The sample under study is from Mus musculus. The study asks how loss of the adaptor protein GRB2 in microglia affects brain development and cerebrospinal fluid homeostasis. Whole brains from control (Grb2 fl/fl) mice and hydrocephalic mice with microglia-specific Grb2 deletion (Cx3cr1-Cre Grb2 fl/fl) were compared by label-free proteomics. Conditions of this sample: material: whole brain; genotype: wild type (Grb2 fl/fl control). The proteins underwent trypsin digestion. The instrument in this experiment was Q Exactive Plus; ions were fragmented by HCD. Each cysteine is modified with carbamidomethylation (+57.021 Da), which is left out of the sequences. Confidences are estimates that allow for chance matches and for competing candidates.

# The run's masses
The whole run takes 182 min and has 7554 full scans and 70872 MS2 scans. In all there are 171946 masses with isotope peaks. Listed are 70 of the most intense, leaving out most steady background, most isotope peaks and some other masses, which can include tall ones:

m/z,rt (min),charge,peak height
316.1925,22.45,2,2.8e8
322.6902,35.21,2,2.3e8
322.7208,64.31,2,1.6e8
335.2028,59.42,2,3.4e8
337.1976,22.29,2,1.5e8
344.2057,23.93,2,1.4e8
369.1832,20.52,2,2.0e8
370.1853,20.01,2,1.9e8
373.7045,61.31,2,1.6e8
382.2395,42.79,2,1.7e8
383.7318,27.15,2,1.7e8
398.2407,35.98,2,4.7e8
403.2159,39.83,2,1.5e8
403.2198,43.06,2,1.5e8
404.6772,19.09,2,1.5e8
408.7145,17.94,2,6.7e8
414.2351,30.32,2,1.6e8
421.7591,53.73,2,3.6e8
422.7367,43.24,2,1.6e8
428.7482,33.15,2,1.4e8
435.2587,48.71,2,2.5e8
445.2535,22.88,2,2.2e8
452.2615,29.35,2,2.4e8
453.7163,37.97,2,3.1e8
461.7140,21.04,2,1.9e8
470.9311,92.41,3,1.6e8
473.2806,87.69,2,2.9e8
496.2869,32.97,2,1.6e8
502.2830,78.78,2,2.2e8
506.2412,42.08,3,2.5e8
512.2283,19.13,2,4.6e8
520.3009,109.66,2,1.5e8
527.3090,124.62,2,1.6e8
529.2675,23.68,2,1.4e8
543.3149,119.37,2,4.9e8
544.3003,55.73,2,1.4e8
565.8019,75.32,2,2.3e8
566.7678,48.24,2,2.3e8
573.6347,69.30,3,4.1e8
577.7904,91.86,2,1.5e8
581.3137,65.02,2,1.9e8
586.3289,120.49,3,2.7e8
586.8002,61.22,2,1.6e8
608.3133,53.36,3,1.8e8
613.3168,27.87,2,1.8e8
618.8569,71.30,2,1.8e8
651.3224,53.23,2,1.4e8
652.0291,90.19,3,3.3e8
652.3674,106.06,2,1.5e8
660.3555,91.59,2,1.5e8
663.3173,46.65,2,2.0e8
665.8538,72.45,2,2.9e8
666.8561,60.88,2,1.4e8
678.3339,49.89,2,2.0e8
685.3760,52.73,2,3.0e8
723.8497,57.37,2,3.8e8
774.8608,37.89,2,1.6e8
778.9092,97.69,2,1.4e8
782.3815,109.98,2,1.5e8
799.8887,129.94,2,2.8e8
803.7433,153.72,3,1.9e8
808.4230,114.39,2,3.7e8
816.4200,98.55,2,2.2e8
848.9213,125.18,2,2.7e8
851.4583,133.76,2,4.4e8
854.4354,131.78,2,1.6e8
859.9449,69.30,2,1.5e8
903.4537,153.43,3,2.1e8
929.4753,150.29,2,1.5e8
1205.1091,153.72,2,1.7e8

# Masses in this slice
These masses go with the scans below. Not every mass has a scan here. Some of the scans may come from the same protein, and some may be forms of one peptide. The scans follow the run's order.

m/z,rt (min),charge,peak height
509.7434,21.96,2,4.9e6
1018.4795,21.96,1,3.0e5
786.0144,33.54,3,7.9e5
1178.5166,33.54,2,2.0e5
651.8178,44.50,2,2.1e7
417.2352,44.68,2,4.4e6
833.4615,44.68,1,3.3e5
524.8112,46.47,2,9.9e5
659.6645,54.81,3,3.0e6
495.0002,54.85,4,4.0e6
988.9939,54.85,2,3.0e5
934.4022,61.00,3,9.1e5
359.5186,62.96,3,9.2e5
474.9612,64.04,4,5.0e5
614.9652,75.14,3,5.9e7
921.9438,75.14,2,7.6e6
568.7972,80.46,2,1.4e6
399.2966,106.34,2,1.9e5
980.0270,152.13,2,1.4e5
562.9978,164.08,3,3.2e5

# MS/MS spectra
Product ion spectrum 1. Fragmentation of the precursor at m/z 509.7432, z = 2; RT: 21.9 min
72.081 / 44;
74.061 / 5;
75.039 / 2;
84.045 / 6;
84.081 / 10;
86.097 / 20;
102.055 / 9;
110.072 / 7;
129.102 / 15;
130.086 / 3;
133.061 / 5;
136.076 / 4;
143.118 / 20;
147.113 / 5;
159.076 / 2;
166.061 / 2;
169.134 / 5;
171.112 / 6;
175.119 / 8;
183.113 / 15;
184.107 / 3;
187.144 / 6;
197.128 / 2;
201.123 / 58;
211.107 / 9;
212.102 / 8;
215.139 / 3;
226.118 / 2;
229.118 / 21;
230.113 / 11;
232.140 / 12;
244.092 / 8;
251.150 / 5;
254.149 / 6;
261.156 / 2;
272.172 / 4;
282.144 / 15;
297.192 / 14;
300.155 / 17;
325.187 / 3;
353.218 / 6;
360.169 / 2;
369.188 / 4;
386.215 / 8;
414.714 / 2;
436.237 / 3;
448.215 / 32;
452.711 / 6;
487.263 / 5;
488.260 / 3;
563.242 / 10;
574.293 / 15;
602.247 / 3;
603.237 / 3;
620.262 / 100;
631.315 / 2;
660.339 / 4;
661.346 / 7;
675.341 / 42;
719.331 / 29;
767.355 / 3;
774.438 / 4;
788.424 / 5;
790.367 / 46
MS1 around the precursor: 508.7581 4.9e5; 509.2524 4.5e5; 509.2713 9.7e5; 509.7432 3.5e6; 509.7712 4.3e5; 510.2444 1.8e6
Assignments: y1 +R at 175.119; y2 +G at 232.140; y4 +SE at 448.215; y5 +D at 563.242; y6 +G at 620.262; y7 +V at 719.331; y7 2+ at 360.169; y8 +A at 790.367; b2 +EV at 229.118; b3 +A at 300.155; y6-H2O at 602.247; y6-NH3 at 603.237; b2-H2O at 211.107; b3-H2O at 282.144; a1 at 102.055; a2 at 201.123; int VA-CO at 143.118; int VA at 171.112; Imm-V at 72.081; Imm-E-H2O at 84.045
Likeliest peptide: EVAVGDSEGR, firm
From: Cytoplasmic dynein 1 intermediate chain 1 (Dync1i1, O88485)

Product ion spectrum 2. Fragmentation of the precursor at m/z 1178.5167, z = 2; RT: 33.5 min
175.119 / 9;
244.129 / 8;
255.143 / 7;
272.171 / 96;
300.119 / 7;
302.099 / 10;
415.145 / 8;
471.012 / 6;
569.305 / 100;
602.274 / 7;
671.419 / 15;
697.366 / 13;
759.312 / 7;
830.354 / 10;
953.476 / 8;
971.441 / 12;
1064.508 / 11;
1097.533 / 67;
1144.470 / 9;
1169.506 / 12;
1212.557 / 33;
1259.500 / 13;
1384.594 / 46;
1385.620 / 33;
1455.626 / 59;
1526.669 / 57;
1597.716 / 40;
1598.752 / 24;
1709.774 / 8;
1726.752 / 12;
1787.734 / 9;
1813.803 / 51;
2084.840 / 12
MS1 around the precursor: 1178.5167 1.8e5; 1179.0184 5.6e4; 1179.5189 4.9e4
Assignments: y1 +R at 175.119; y2 +P at 272.171; y5 +PAE at 569.305; y6 +Q at 697.366; y8 +QQ at 953.476; y10 +GS at 1097.533; y11 +D at 1212.557; y13 +GD at 1384.594; y14 +A at 1455.626; y15 +A at 1526.669; y16 +A at 1597.716; y17 +E at 1726.752; y18 +S at 1813.803; y19 2+ +K at 971.441; b3 +(ac)-ADA at 300.119; b4 +D at 415.145; b7 +KSE at 759.312; b8 +A at 830.354; b12 at 1144.470; b13 +D at 1259.500; b18 at 1787.734; b21 +PAE at 2084.840; y2-NH3 at 255.143; precursor-H2O 2+ at 1169.506; int DK at 244.129; int DAD at 302.099
Likeliest peptide: (ac)-ADADKSEAAAGDDGSQQQPAEPR, firm
From: Myelin expression factor 2 (Myef2, Q8C854)

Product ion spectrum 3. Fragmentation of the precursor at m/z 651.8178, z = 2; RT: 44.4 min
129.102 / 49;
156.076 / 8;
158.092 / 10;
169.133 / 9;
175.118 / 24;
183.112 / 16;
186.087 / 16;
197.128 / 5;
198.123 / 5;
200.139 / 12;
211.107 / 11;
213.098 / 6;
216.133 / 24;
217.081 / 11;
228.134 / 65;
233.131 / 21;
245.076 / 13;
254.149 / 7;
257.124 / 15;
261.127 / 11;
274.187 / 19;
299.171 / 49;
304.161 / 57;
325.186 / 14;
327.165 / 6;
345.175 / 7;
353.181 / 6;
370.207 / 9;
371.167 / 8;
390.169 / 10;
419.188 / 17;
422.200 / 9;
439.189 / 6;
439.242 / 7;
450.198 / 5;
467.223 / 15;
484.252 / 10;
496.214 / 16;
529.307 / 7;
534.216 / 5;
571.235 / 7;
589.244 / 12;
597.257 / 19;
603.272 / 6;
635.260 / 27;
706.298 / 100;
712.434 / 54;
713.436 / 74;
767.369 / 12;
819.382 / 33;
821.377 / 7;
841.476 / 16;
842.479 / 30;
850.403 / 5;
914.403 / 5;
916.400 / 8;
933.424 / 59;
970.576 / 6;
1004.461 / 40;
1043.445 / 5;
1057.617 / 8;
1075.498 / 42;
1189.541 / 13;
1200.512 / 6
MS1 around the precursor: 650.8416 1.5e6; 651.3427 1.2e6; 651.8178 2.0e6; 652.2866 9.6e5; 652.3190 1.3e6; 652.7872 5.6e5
Assignments: y1 +R at 175.118; y2 +E at 304.161; y3 +D at 419.188; y4 +D at 534.216; y5 +T at 635.260; y6 +A at 706.298; y7 +I at 819.382; y8 +N at 933.424; y9 +A at 1004.461; y10 +A at 1075.498; y11 +N at 1189.541; b2 +IN at 228.134; b3 +A at 299.171; b4 +A at 370.207; b5 +N at 484.252; y1-NH3 at 158.092; y8-NH3 at 916.400; b2-NH3 at 211.107; b4-NH3 at 353.181; a2 at 200.139; int NA at 186.087; int TD at 217.081; int DE at 245.076; int NAA at 257.124; int NAAN at 371.167
Likeliest peptide: INAANIATDDER, firm
From: Sodium/potassium-transporting ATPase subunit beta-2 (Atp1b2, P14231)

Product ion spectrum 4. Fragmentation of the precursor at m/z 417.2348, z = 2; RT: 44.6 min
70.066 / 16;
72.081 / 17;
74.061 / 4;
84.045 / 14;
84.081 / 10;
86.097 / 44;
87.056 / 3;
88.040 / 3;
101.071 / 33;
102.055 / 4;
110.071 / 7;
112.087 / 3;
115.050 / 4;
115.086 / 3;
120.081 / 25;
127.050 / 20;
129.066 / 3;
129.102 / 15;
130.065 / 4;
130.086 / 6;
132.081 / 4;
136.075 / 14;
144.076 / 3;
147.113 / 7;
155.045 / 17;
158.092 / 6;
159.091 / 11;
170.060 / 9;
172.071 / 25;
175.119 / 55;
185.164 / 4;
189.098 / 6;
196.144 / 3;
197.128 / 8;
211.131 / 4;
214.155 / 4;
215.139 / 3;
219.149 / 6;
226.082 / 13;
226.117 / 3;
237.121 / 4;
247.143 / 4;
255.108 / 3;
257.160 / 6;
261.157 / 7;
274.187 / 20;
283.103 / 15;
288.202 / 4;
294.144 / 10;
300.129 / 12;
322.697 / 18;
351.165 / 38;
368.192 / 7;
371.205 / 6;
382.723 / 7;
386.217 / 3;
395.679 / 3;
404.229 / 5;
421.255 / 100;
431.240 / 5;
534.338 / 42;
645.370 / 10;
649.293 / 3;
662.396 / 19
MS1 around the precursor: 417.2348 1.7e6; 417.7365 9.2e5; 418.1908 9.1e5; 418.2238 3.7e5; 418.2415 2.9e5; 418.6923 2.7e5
Assignments: y1 +R at 175.119; y2 +V at 274.187; y3 +F at 421.255; y4 +I at 534.338; y5 +Q at 662.396; b2 +GN at 172.071; b3 +Q at 300.129; y1-NH3 at 158.092; y2-NH3 at 257.160; y3-NH3 at 404.229; y5-NH3 at 645.370; b2-NH3 at 155.045; b3-NH3 at 283.103; a2 at 144.076; int FV-CO at 219.149; int FV at 247.143; int IF at 261.157; Imm-V at 72.081; Imm-Q-NH3 at 84.045; Imm-L/I at 86.097; Imm-N at 87.056; Imm-Q at 101.071; Imm-R-NH3 at 112.087; Imm-F at 120.081
Likeliest peptide: GNQIFVR, firm
From: Myelin expression factor 2 (Myef2, Q8C854)

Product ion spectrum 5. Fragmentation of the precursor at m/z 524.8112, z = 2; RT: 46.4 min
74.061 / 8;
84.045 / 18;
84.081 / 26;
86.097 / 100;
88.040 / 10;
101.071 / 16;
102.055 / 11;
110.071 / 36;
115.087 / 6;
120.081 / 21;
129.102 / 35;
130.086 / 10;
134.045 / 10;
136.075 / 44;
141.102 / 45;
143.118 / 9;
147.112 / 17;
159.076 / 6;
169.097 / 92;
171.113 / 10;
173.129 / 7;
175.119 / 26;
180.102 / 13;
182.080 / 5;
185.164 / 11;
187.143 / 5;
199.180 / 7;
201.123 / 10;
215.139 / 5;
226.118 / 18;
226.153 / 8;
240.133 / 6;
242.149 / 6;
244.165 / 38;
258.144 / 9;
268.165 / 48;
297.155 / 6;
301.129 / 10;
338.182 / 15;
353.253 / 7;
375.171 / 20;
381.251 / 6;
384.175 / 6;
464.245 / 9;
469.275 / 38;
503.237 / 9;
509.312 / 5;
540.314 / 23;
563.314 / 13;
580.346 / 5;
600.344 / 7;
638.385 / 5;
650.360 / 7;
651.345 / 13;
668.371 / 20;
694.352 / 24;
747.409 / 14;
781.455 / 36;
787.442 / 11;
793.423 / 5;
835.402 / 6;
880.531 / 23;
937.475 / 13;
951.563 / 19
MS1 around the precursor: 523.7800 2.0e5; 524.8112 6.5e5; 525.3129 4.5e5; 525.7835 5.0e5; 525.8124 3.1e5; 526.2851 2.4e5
Assignments: y1 +K at 147.112; y2 +P at 244.165; y4 +PQ at 469.275; y5 +A at 540.314; y6 +Q at 668.371; y7 +L at 781.455; y8 +V at 880.531; y9 +A at 951.563; b2 +PA at 169.097; b3 +V at 268.165; b4 +L at 381.251; b5 +Q at 509.312; b6 +A at 580.346; y1-H2O at 129.102; y1-NH3 at 130.086; y2-H2O at 226.153; y6-NH3 at 651.345; b6-NH3 at 563.314; b8-H2O at 787.442; a2 at 141.102; a4 at 353.253; int AV-CO at 143.118; int AV at 171.113; int PQ at 226.118; int LQ at 242.149; int QAP at 297.155; Imm-Q-NH3 at 84.045; Imm-K-NH3 at 84.081; Imm-L/I at 86.097; Imm-Q at 101.071
Likeliest peptide: PAVLQAPQPK, firm
From: Ran-binding protein 3 (Ranbp3, Q9CT10)

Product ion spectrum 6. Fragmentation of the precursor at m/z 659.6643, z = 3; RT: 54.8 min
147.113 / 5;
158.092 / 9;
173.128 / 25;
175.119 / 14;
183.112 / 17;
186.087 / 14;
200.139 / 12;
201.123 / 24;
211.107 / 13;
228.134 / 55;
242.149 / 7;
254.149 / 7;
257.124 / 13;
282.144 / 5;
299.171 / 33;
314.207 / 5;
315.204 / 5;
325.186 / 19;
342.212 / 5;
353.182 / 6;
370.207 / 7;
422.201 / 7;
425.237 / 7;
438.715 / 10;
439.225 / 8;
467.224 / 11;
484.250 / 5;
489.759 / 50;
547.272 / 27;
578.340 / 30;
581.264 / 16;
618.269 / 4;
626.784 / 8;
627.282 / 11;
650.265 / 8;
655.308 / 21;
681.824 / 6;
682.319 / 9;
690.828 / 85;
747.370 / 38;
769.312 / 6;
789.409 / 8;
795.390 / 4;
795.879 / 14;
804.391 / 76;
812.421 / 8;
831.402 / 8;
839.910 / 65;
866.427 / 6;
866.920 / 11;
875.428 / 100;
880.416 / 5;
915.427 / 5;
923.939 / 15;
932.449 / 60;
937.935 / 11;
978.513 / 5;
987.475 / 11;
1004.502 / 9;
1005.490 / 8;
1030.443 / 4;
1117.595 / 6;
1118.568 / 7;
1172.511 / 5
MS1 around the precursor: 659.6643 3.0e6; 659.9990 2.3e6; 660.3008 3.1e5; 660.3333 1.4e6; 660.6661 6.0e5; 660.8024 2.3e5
Compared with scan 3, the neutral mass is about 674.35 Da heavier. Recurring here: scan 3's b2, b3, b4, b5 and y1. Shifted by that mass: that scan's y2 to 978.513 (y8 here).
Assignments: y1 +R at 175.119; y5 at 578.340; y7 2+ +RD at 425.237; y8 +E at 978.513; y8 2+ at 489.759; y9 2+ +D at 547.272; y11 2+ +TD at 655.308; y12 2+ +A at 690.828; y13 2+ +I at 747.370; y14 2+ +N at 804.391; y15 2+ +A at 839.910; y16 2+ +A at 875.428; y17 2+ +N at 932.449; b2 +IN at 228.134; b3 +A at 299.171; b4 +A at 370.207; b5 +N at 484.250; y1-NH3 at 158.092; y12-H2O 2+ at 681.824; y12-NH3 2+ at 682.319; y14-H2O 2+ at 795.390; y14-NH3 2+ at 795.879; y15-NH3 2+ at 831.402; y16-NH3 2+ at 866.920; y17-NH3 2+ at 923.939; b2-NH3 at 211.107; b3-NH3 at 282.144; b4-NH3 at 353.182; b5-NH3 at 467.224; b9-H2O at 866.427; a2 at 200.139; a4 at 342.212; int NA at 186.087; int NAA at 257.124
Likeliest peptide: INAANIATDDERDKFAGR, firm
From: Sodium/potassium-transporting ATPase subunit beta-2 (Atp1b2, P14231)

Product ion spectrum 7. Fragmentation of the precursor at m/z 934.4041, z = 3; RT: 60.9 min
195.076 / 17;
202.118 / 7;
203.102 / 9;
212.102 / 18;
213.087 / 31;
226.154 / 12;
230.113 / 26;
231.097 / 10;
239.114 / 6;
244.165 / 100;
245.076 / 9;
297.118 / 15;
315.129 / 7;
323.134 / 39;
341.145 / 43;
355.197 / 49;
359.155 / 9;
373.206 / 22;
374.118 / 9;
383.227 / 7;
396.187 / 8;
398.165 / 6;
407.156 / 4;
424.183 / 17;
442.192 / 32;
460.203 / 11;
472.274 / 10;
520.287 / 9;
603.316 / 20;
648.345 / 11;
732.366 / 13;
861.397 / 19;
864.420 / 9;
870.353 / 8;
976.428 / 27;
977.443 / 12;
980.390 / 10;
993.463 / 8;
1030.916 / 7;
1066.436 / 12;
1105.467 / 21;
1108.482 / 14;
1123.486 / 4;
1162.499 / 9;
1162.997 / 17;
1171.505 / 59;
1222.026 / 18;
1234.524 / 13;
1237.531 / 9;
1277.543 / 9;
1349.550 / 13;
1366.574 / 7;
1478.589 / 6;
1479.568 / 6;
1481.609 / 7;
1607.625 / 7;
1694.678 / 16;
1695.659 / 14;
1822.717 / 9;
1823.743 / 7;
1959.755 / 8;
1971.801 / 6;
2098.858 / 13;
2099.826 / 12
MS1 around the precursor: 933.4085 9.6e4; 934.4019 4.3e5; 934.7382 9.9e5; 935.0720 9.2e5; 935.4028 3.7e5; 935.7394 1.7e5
Assignments: y2 +PK at 244.165; y3 +E at 373.206; y4 +V at 472.274; y5 +M at 603.316; y6 +E at 732.366; y7 +E at 861.397; y8 +D at 976.428; y9 +E at 1105.467; y10 +E at 1234.524; y11 +D at 1349.550; y12 +E at 1478.589; y13 +E at 1607.625; y14 +S at 1694.678; y15 +Q at 1822.717; y16 +H at 1959.755; y16 2+ at 980.390; y17 2+ +T at 1030.916; y18 2+ +A at 1066.436; y20 2+ +PL at 1171.505; y21 2+ +T at 1222.026; b2 +ET at 231.097; b3 +Q at 359.155; b4 +T at 460.203; y2-H2O at 226.154; y3-H2O at 355.197; y20-H2O 2+ at 1162.499; y20-NH3 2+ at 1162.997; y22-NH3 2+ at 1277.543; b2-H2O at 213.087; b3-H2O at 341.145; b4-H2O at 442.192; a2 at 203.102; int TQ-CO at 202.118; int TQ-H2O at 212.102; int TQ at 230.113; int TH at 239.114; int ED at 245.076; int EED at 374.118; int TPLA at 383.227; int PLATH at 520.287; int PLATHQ at 648.345
Likeliest peptide: ETQTPLATHQSEEDEEDEEMVEPK, firm
From: Cytoplasmic dynein 1 intermediate chain 1 (Dync1i1, O88485)

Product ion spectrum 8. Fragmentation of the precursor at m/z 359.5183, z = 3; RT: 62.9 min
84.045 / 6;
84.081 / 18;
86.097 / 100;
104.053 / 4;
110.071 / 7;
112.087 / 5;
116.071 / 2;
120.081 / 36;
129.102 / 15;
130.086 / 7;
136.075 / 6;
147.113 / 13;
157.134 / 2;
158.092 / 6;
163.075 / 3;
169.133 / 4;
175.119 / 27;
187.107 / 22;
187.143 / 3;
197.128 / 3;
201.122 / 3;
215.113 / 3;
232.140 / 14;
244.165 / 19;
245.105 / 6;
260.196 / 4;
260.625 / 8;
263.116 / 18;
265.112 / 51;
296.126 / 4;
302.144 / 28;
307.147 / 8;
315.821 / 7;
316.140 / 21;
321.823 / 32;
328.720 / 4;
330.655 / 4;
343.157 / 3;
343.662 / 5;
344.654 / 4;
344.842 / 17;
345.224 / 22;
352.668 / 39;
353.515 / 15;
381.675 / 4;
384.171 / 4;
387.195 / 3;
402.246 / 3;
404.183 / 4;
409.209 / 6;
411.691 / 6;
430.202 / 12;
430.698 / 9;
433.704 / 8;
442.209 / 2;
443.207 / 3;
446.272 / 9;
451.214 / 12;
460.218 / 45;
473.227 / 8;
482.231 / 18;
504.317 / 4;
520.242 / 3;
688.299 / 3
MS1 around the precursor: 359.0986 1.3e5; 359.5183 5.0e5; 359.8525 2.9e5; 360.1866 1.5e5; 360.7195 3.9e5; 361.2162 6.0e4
Assignments: y1 +R at 175.119; y2 +G at 232.140; y3 +L at 345.224; y4 +T at 446.272; y7 2+ +GPE(ca) at 384.171; y8 2+ +V at 433.704; y9 2+ +P at 482.231; y9 3+ at 321.823; y1-NH3 at 158.092; y2-NH3 at 215.113; y9-H2O 2+ at 473.227; precursor-H2O 3+ at 353.515; Imm-L/I at 86.097; Imm-R-NH3 at 112.087
Likeliest peptide: IPVGPETLGR + a calcium ion in place of two protons (+37.947 Da) (site open), good
From: ATP synthase F(1) complex catalytic subunit beta, mitochondrial (Atp5f1b, P56480)

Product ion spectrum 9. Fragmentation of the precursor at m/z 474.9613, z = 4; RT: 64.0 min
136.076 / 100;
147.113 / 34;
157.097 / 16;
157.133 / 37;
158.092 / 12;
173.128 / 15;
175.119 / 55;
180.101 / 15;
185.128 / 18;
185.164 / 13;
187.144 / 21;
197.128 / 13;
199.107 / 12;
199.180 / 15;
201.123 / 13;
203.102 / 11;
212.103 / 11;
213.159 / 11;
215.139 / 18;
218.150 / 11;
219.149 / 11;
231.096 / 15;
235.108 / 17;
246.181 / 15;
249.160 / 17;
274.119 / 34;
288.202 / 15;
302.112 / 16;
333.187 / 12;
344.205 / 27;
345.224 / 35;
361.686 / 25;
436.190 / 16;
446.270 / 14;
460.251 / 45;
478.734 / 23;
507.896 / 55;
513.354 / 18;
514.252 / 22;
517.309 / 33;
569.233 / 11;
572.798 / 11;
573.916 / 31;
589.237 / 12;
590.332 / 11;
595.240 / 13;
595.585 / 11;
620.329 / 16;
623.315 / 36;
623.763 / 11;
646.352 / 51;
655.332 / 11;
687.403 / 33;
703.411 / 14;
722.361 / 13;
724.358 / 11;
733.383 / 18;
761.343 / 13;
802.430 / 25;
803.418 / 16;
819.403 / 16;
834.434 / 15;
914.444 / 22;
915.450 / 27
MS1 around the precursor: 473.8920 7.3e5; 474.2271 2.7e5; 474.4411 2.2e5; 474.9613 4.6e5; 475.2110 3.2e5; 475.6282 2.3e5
Assignments: y1 +R at 175.119; y3 +VA at 345.224; y4 +D at 460.251; y5 +Y at 623.315; y13 2+ at 761.343; y13 3+ at 507.896; y1-NH3 at 158.092; b2-CH4SO at 197.128; b5-H2O at 569.233; Imm-Y at 136.076
Likeliest peptide: IM(ox)DPNIVGNEHYDVAR with a calcium ion in place of two protons (+37.947 Da); the site is not settled, tentative
From: ATP synthase F(1) complex catalytic subunit beta, mitochondrial (Atp5f1b, P56480), if the peptide is right

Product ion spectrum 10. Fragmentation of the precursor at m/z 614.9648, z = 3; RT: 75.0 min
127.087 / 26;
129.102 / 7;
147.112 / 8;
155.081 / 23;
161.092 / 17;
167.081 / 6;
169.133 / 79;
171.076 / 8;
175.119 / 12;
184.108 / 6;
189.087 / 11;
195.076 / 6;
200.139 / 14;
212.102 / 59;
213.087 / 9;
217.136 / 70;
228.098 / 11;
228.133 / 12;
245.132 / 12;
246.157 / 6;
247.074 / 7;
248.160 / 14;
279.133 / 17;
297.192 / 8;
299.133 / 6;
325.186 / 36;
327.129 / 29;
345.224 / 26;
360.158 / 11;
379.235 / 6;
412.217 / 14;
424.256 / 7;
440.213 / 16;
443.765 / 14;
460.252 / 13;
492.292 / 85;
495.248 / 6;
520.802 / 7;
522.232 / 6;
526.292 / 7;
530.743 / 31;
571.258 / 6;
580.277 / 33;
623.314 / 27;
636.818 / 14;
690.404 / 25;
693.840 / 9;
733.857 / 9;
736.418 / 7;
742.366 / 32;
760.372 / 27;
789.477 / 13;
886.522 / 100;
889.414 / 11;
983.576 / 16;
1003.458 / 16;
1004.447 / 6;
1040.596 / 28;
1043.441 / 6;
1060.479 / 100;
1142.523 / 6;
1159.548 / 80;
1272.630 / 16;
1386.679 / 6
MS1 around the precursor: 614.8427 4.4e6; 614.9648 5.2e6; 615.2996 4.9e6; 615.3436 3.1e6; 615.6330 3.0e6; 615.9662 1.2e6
Assignments: y1 +R at 175.119; y2 +A at 246.157; y3 +V at 345.224; y4 +D at 460.252; y5 +Y at 623.314; y6 +H at 760.372; y7 +E at 889.414; y8 +N at 1003.458; y9 +G at 1060.479; y9 2+ at 530.743; y10 +V at 1159.548; y10 2+ at 580.277; y11 +I at 1272.630; y11 2+ at 636.818; y12 +N at 1386.679; y12 2+ at 693.840; y13 2+ +P at 742.366; y13 3+ at 495.248; b2 +IM at 245.132; b3 +D at 360.158; b5 +PN at 571.258; y9-NH3 2+ at 522.232; y10-NH3 at 1142.523; y13-NH3 2+ at 733.857; a2 at 217.136; int PN-CO at 184.108; int NI-CO at 200.139; int PN at 212.102; int DP at 213.087; int NI at 228.133; int MD at 247.074; int PNI at 325.186; int DPN at 327.129; int PNIV at 424.256; int DPNI at 440.213
Likeliest peptide: IMDPNIVGNEHYDVAR, firm
From: ATP synthase F(1) complex catalytic subunit beta, mitochondrial (Atp5f1b, P56480)

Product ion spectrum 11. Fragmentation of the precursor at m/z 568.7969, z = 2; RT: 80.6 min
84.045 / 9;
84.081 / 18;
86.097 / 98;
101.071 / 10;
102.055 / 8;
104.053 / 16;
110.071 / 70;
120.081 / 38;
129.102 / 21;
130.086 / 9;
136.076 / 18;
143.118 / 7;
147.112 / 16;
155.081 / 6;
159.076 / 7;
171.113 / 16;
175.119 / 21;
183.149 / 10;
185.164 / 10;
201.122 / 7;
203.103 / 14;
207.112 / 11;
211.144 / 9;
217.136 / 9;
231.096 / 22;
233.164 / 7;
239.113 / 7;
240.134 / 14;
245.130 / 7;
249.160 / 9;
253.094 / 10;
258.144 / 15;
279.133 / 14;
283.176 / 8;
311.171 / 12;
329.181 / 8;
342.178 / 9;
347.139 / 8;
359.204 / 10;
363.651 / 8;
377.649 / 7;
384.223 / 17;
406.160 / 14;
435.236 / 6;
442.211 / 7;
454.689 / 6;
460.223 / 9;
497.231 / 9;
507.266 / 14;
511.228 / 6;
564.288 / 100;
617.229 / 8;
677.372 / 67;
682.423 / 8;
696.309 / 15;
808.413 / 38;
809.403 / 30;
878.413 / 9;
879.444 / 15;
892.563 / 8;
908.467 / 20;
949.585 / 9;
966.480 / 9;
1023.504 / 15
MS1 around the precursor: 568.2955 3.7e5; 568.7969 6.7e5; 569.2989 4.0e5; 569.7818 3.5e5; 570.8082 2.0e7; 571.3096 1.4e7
Assignments: y1 +R at 175.119; y5 at 507.266; y6 +G at 564.288; y7 +I at 677.372; y8 +M at 808.413; y9 +A at 879.444; y10 +S at 966.480; y11 +G at 1023.504; b2 +LG at 171.113; b3 +S at 258.144; b4 +A at 329.181; b5 +M at 460.223; b3-H2O at 240.134; b4-H2O at 311.171; b5-H2O at 442.211; a2 at 143.118; int SA at 159.076; int MI-CO at 217.136; int MI at 245.130; int GSAM at 347.139; Imm-L/I at 86.097; Imm-M at 104.053; Imm-F at 120.081
Likeliest peptide: LGSAMIGGFAGR, firm
From: Myelin expression factor 2 (Myef2, Q8C854)

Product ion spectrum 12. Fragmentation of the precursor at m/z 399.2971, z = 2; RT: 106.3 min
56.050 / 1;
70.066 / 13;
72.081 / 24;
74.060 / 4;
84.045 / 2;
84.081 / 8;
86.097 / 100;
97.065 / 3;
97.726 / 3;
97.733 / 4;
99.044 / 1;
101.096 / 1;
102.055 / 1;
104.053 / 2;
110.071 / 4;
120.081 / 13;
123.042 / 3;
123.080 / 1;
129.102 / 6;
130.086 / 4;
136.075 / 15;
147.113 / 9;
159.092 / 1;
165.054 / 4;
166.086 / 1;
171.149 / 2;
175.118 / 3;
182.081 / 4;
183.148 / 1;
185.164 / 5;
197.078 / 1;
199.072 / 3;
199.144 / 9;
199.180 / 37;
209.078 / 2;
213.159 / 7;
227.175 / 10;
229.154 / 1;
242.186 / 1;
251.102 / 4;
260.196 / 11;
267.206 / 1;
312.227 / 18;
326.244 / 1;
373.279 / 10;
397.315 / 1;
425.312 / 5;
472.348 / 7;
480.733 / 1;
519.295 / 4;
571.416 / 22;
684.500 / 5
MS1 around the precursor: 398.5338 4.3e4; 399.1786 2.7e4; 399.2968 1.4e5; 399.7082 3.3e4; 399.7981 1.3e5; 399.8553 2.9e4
Assignments: y1 +K at 147.113; y2 +I at 260.196; y3 +I at 373.279; y4 +V at 472.348; y5 +V at 571.416; y6 +I at 684.500; b2 +LI at 227.175; b3 +V at 326.244; b4 +V at 425.312; y1-H2O at 129.102; y1-NH3 at 130.086; y2-H2O at 242.186; a2 at 199.180; a4 at 397.315; int VV-CO at 171.149; int IV-CO at 185.164; int VV at 199.144; int IV at 213.159; int IVV at 312.227; Imm-V at 72.081; Imm-K-NH3 at 84.081; Imm-L/I at 86.097
Likeliest peptide: LIVVIIK, fair or LLVVLIK, speculative or LLVVILK, speculative
From: Synaptotagmin-13 (Syt13, Q9EQT6) (or a close relative)

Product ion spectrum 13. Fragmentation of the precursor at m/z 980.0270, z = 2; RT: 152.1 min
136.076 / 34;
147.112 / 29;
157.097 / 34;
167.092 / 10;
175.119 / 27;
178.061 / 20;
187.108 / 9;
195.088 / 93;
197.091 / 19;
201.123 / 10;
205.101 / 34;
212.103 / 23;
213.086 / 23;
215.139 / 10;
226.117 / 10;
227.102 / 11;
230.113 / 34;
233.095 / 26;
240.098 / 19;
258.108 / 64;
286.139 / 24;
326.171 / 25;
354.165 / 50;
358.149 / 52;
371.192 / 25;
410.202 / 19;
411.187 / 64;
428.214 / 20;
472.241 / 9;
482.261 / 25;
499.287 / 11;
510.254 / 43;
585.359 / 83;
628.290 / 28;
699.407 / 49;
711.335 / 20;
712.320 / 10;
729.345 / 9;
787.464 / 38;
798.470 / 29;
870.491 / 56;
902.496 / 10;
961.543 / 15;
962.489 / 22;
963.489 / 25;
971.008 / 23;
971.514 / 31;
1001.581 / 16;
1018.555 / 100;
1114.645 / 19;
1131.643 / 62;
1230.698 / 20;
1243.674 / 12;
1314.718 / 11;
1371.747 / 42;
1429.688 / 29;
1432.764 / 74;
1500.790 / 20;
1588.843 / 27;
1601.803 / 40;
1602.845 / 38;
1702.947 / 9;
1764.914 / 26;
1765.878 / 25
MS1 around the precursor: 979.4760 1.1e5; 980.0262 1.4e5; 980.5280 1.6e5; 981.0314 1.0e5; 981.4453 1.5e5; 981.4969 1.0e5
Assignments: y1 +K at 147.112; y5 at 585.359; y6 +N at 699.407; y7 +V at 798.470; y8 +Y at 961.543; y9 +G at 1018.555; y10 +L at 1131.643; y11 +V at 1230.698; y13 +SD at 1432.764; y15 +GV at 1588.843; b2 +QE at 258.108; b3 +L at 371.192; b4 +G at 428.214; b7 +VSD at 729.345; b2-H2O at 240.098; b3-NH3 at 354.165; b4-H2O at 410.202; b4-NH3 at 411.187; b5-NH3 at 510.254; b7-H2O at 711.335; b7-NH3 at 712.320; a2 at 230.113; precursor-H2O 2+ at 971.008; precursor-NH3 2+ at 971.514; int GV at 157.097; int VS at 187.108; int NP at 212.103; int PD at 213.086; int PDL at 326.171; Imm-Y at 136.076
Likeliest peptide: QELGVSDVLGYVNPDLLK, firm
From: Transmembrane protein 127 (Tmem127, Q8BGP5)

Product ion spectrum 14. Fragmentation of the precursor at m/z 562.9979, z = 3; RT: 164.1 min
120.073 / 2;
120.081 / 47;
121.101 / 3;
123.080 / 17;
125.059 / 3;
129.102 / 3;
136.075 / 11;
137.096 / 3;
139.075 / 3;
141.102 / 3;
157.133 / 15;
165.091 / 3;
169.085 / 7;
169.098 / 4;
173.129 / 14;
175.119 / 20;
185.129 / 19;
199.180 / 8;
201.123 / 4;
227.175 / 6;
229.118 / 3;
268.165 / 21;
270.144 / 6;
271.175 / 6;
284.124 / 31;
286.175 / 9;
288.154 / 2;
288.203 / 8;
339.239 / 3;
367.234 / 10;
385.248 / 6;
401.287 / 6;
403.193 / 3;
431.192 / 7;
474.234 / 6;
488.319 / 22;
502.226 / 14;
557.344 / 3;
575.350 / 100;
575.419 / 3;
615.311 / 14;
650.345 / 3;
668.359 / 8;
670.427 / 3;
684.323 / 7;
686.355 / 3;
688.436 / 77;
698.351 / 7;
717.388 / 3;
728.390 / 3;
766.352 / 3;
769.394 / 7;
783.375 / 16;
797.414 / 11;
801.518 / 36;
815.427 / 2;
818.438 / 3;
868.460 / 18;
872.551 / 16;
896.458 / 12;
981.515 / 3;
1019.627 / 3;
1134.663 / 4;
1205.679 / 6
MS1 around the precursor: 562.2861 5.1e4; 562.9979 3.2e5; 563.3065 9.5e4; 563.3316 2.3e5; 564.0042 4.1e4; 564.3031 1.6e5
Assignments: y1 +R at 175.119; y2 +L at 288.203; y3 +L at 401.287; y4 +S at 488.319; y5 +S at 575.350; y6 +L at 688.436; y7 +L at 801.518; y8 +A at 872.551; y9 +F at 1019.627; y10 +D at 1134.663; y11 +A at 1205.679; b2 +LA at 185.129; b3 +T at 286.175; b4 +V at 385.248; b7 +PAD at 668.359; b8 +F at 815.427; y2-NH3 at 271.175; y5-H2O at 557.344; y6-H2O at 670.427; b3-H2O at 268.165; b4-H2O at 367.234; b7-H2O at 650.345; b8-H2O at 797.414; b9-H2O at 868.460; a2 at 157.133; int PA-CO at 141.102; int PA at 169.098; int TV-CO at 173.129; int LL-CO at 199.180; int TV at 201.123; int LL at 227.175; int LSS-H2O at 270.144; int PAD at 284.124; int LSS at 288.154; int PADF at 431.192; int PADFA at 502.226; int PADFAL at 615.311; Imm-F at 120.081
Likeliest peptide: LATVPADFALLSSLLR, firm
From: Leucine-rich repeat-containing protein 40 (Lrrc40, Q9CRC8)

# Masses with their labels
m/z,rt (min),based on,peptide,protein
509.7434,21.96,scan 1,EVAVGDSEGR,Dync1i1
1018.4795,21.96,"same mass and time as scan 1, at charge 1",EVAVGDSEGR,Dync1i1
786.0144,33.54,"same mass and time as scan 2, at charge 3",(ac)-ADADKSEAAAGDDGSQQQPAEPR,Myef2
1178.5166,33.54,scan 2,(ac)-ADADKSEAAAGDDGSQQQPAEPR,Myef2
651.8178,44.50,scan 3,INAANIATDDER,Atp1b2
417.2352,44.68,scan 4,GNQIFVR,Myef2
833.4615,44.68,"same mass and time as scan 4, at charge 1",GNQIFVR,Myef2
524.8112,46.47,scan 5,PAVLQAPQPK,Ranbp3
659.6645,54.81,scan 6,INAANIATDDERDKFAGR,Atp1b2
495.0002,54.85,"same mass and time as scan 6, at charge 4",INAANIATDDERDKFAGR,Atp1b2
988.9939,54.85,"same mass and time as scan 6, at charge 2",INAANIATDDERDKFAGR,Atp1b2
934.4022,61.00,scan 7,ETQTPLATHQSEEDEEDEEMVEPK,Dync1i1
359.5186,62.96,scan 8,IPVGPETLGR with a calcium ion in place of two protons (+37.947 Da) (unlocalised),Atp5f1b
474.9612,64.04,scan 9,"IM(ox)DPNIVGNEHYDVAR plus a calcium ion in place of two protons (+37.947 Da), site not determined (only a guess)","Atp5f1b, if the peptide is right"
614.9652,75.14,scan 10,IMDPNIVGNEHYDVAR,Atp5f1b
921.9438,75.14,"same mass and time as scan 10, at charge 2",IMDPNIVGNEHYDVAR,Atp5f1b
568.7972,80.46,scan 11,LGSAMIGGFAGR,Myef2
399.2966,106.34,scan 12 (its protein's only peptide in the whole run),LIVVIIK (I or L uncertain),Syt13 (or a close relative) (rests on one peptide)
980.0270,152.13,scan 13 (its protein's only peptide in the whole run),QELGVSDVLGYVNPDLLK,Tmem127 (rests on one peptide)
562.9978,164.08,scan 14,LATVPADFALLSSLLR,Lrrc40

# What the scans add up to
- Scans 1 and 7: 2 peptides of Cytoplasmic dynein 1 intermediate chain 1 (Dync1i1, O88485). These scans cover residues 152-175 and 575-584 of its 628 residues.
- Scans 2, 4 and 11: 3 peptides of Myelin expression factor 2 (Myef2, Q8C854). These scans cover residues 2-24, 426-437 and 513-519 of its 591 residues.
- Scans 3 and 6: 2 peptides of Sodium/potassium-transporting ATPase subunit beta-2 (Atp1b2, P14231). These scans cover residues 263-280 of its 290 residues.
- Scans 8 and 10: 2 peptides of ATP synthase F(1) complex catalytic subunit beta, mitochondrial (Atp5f1b, P56480). These scans cover residues 134-143 and 407-422 of its 529 residues. Scan 9 may belong here too.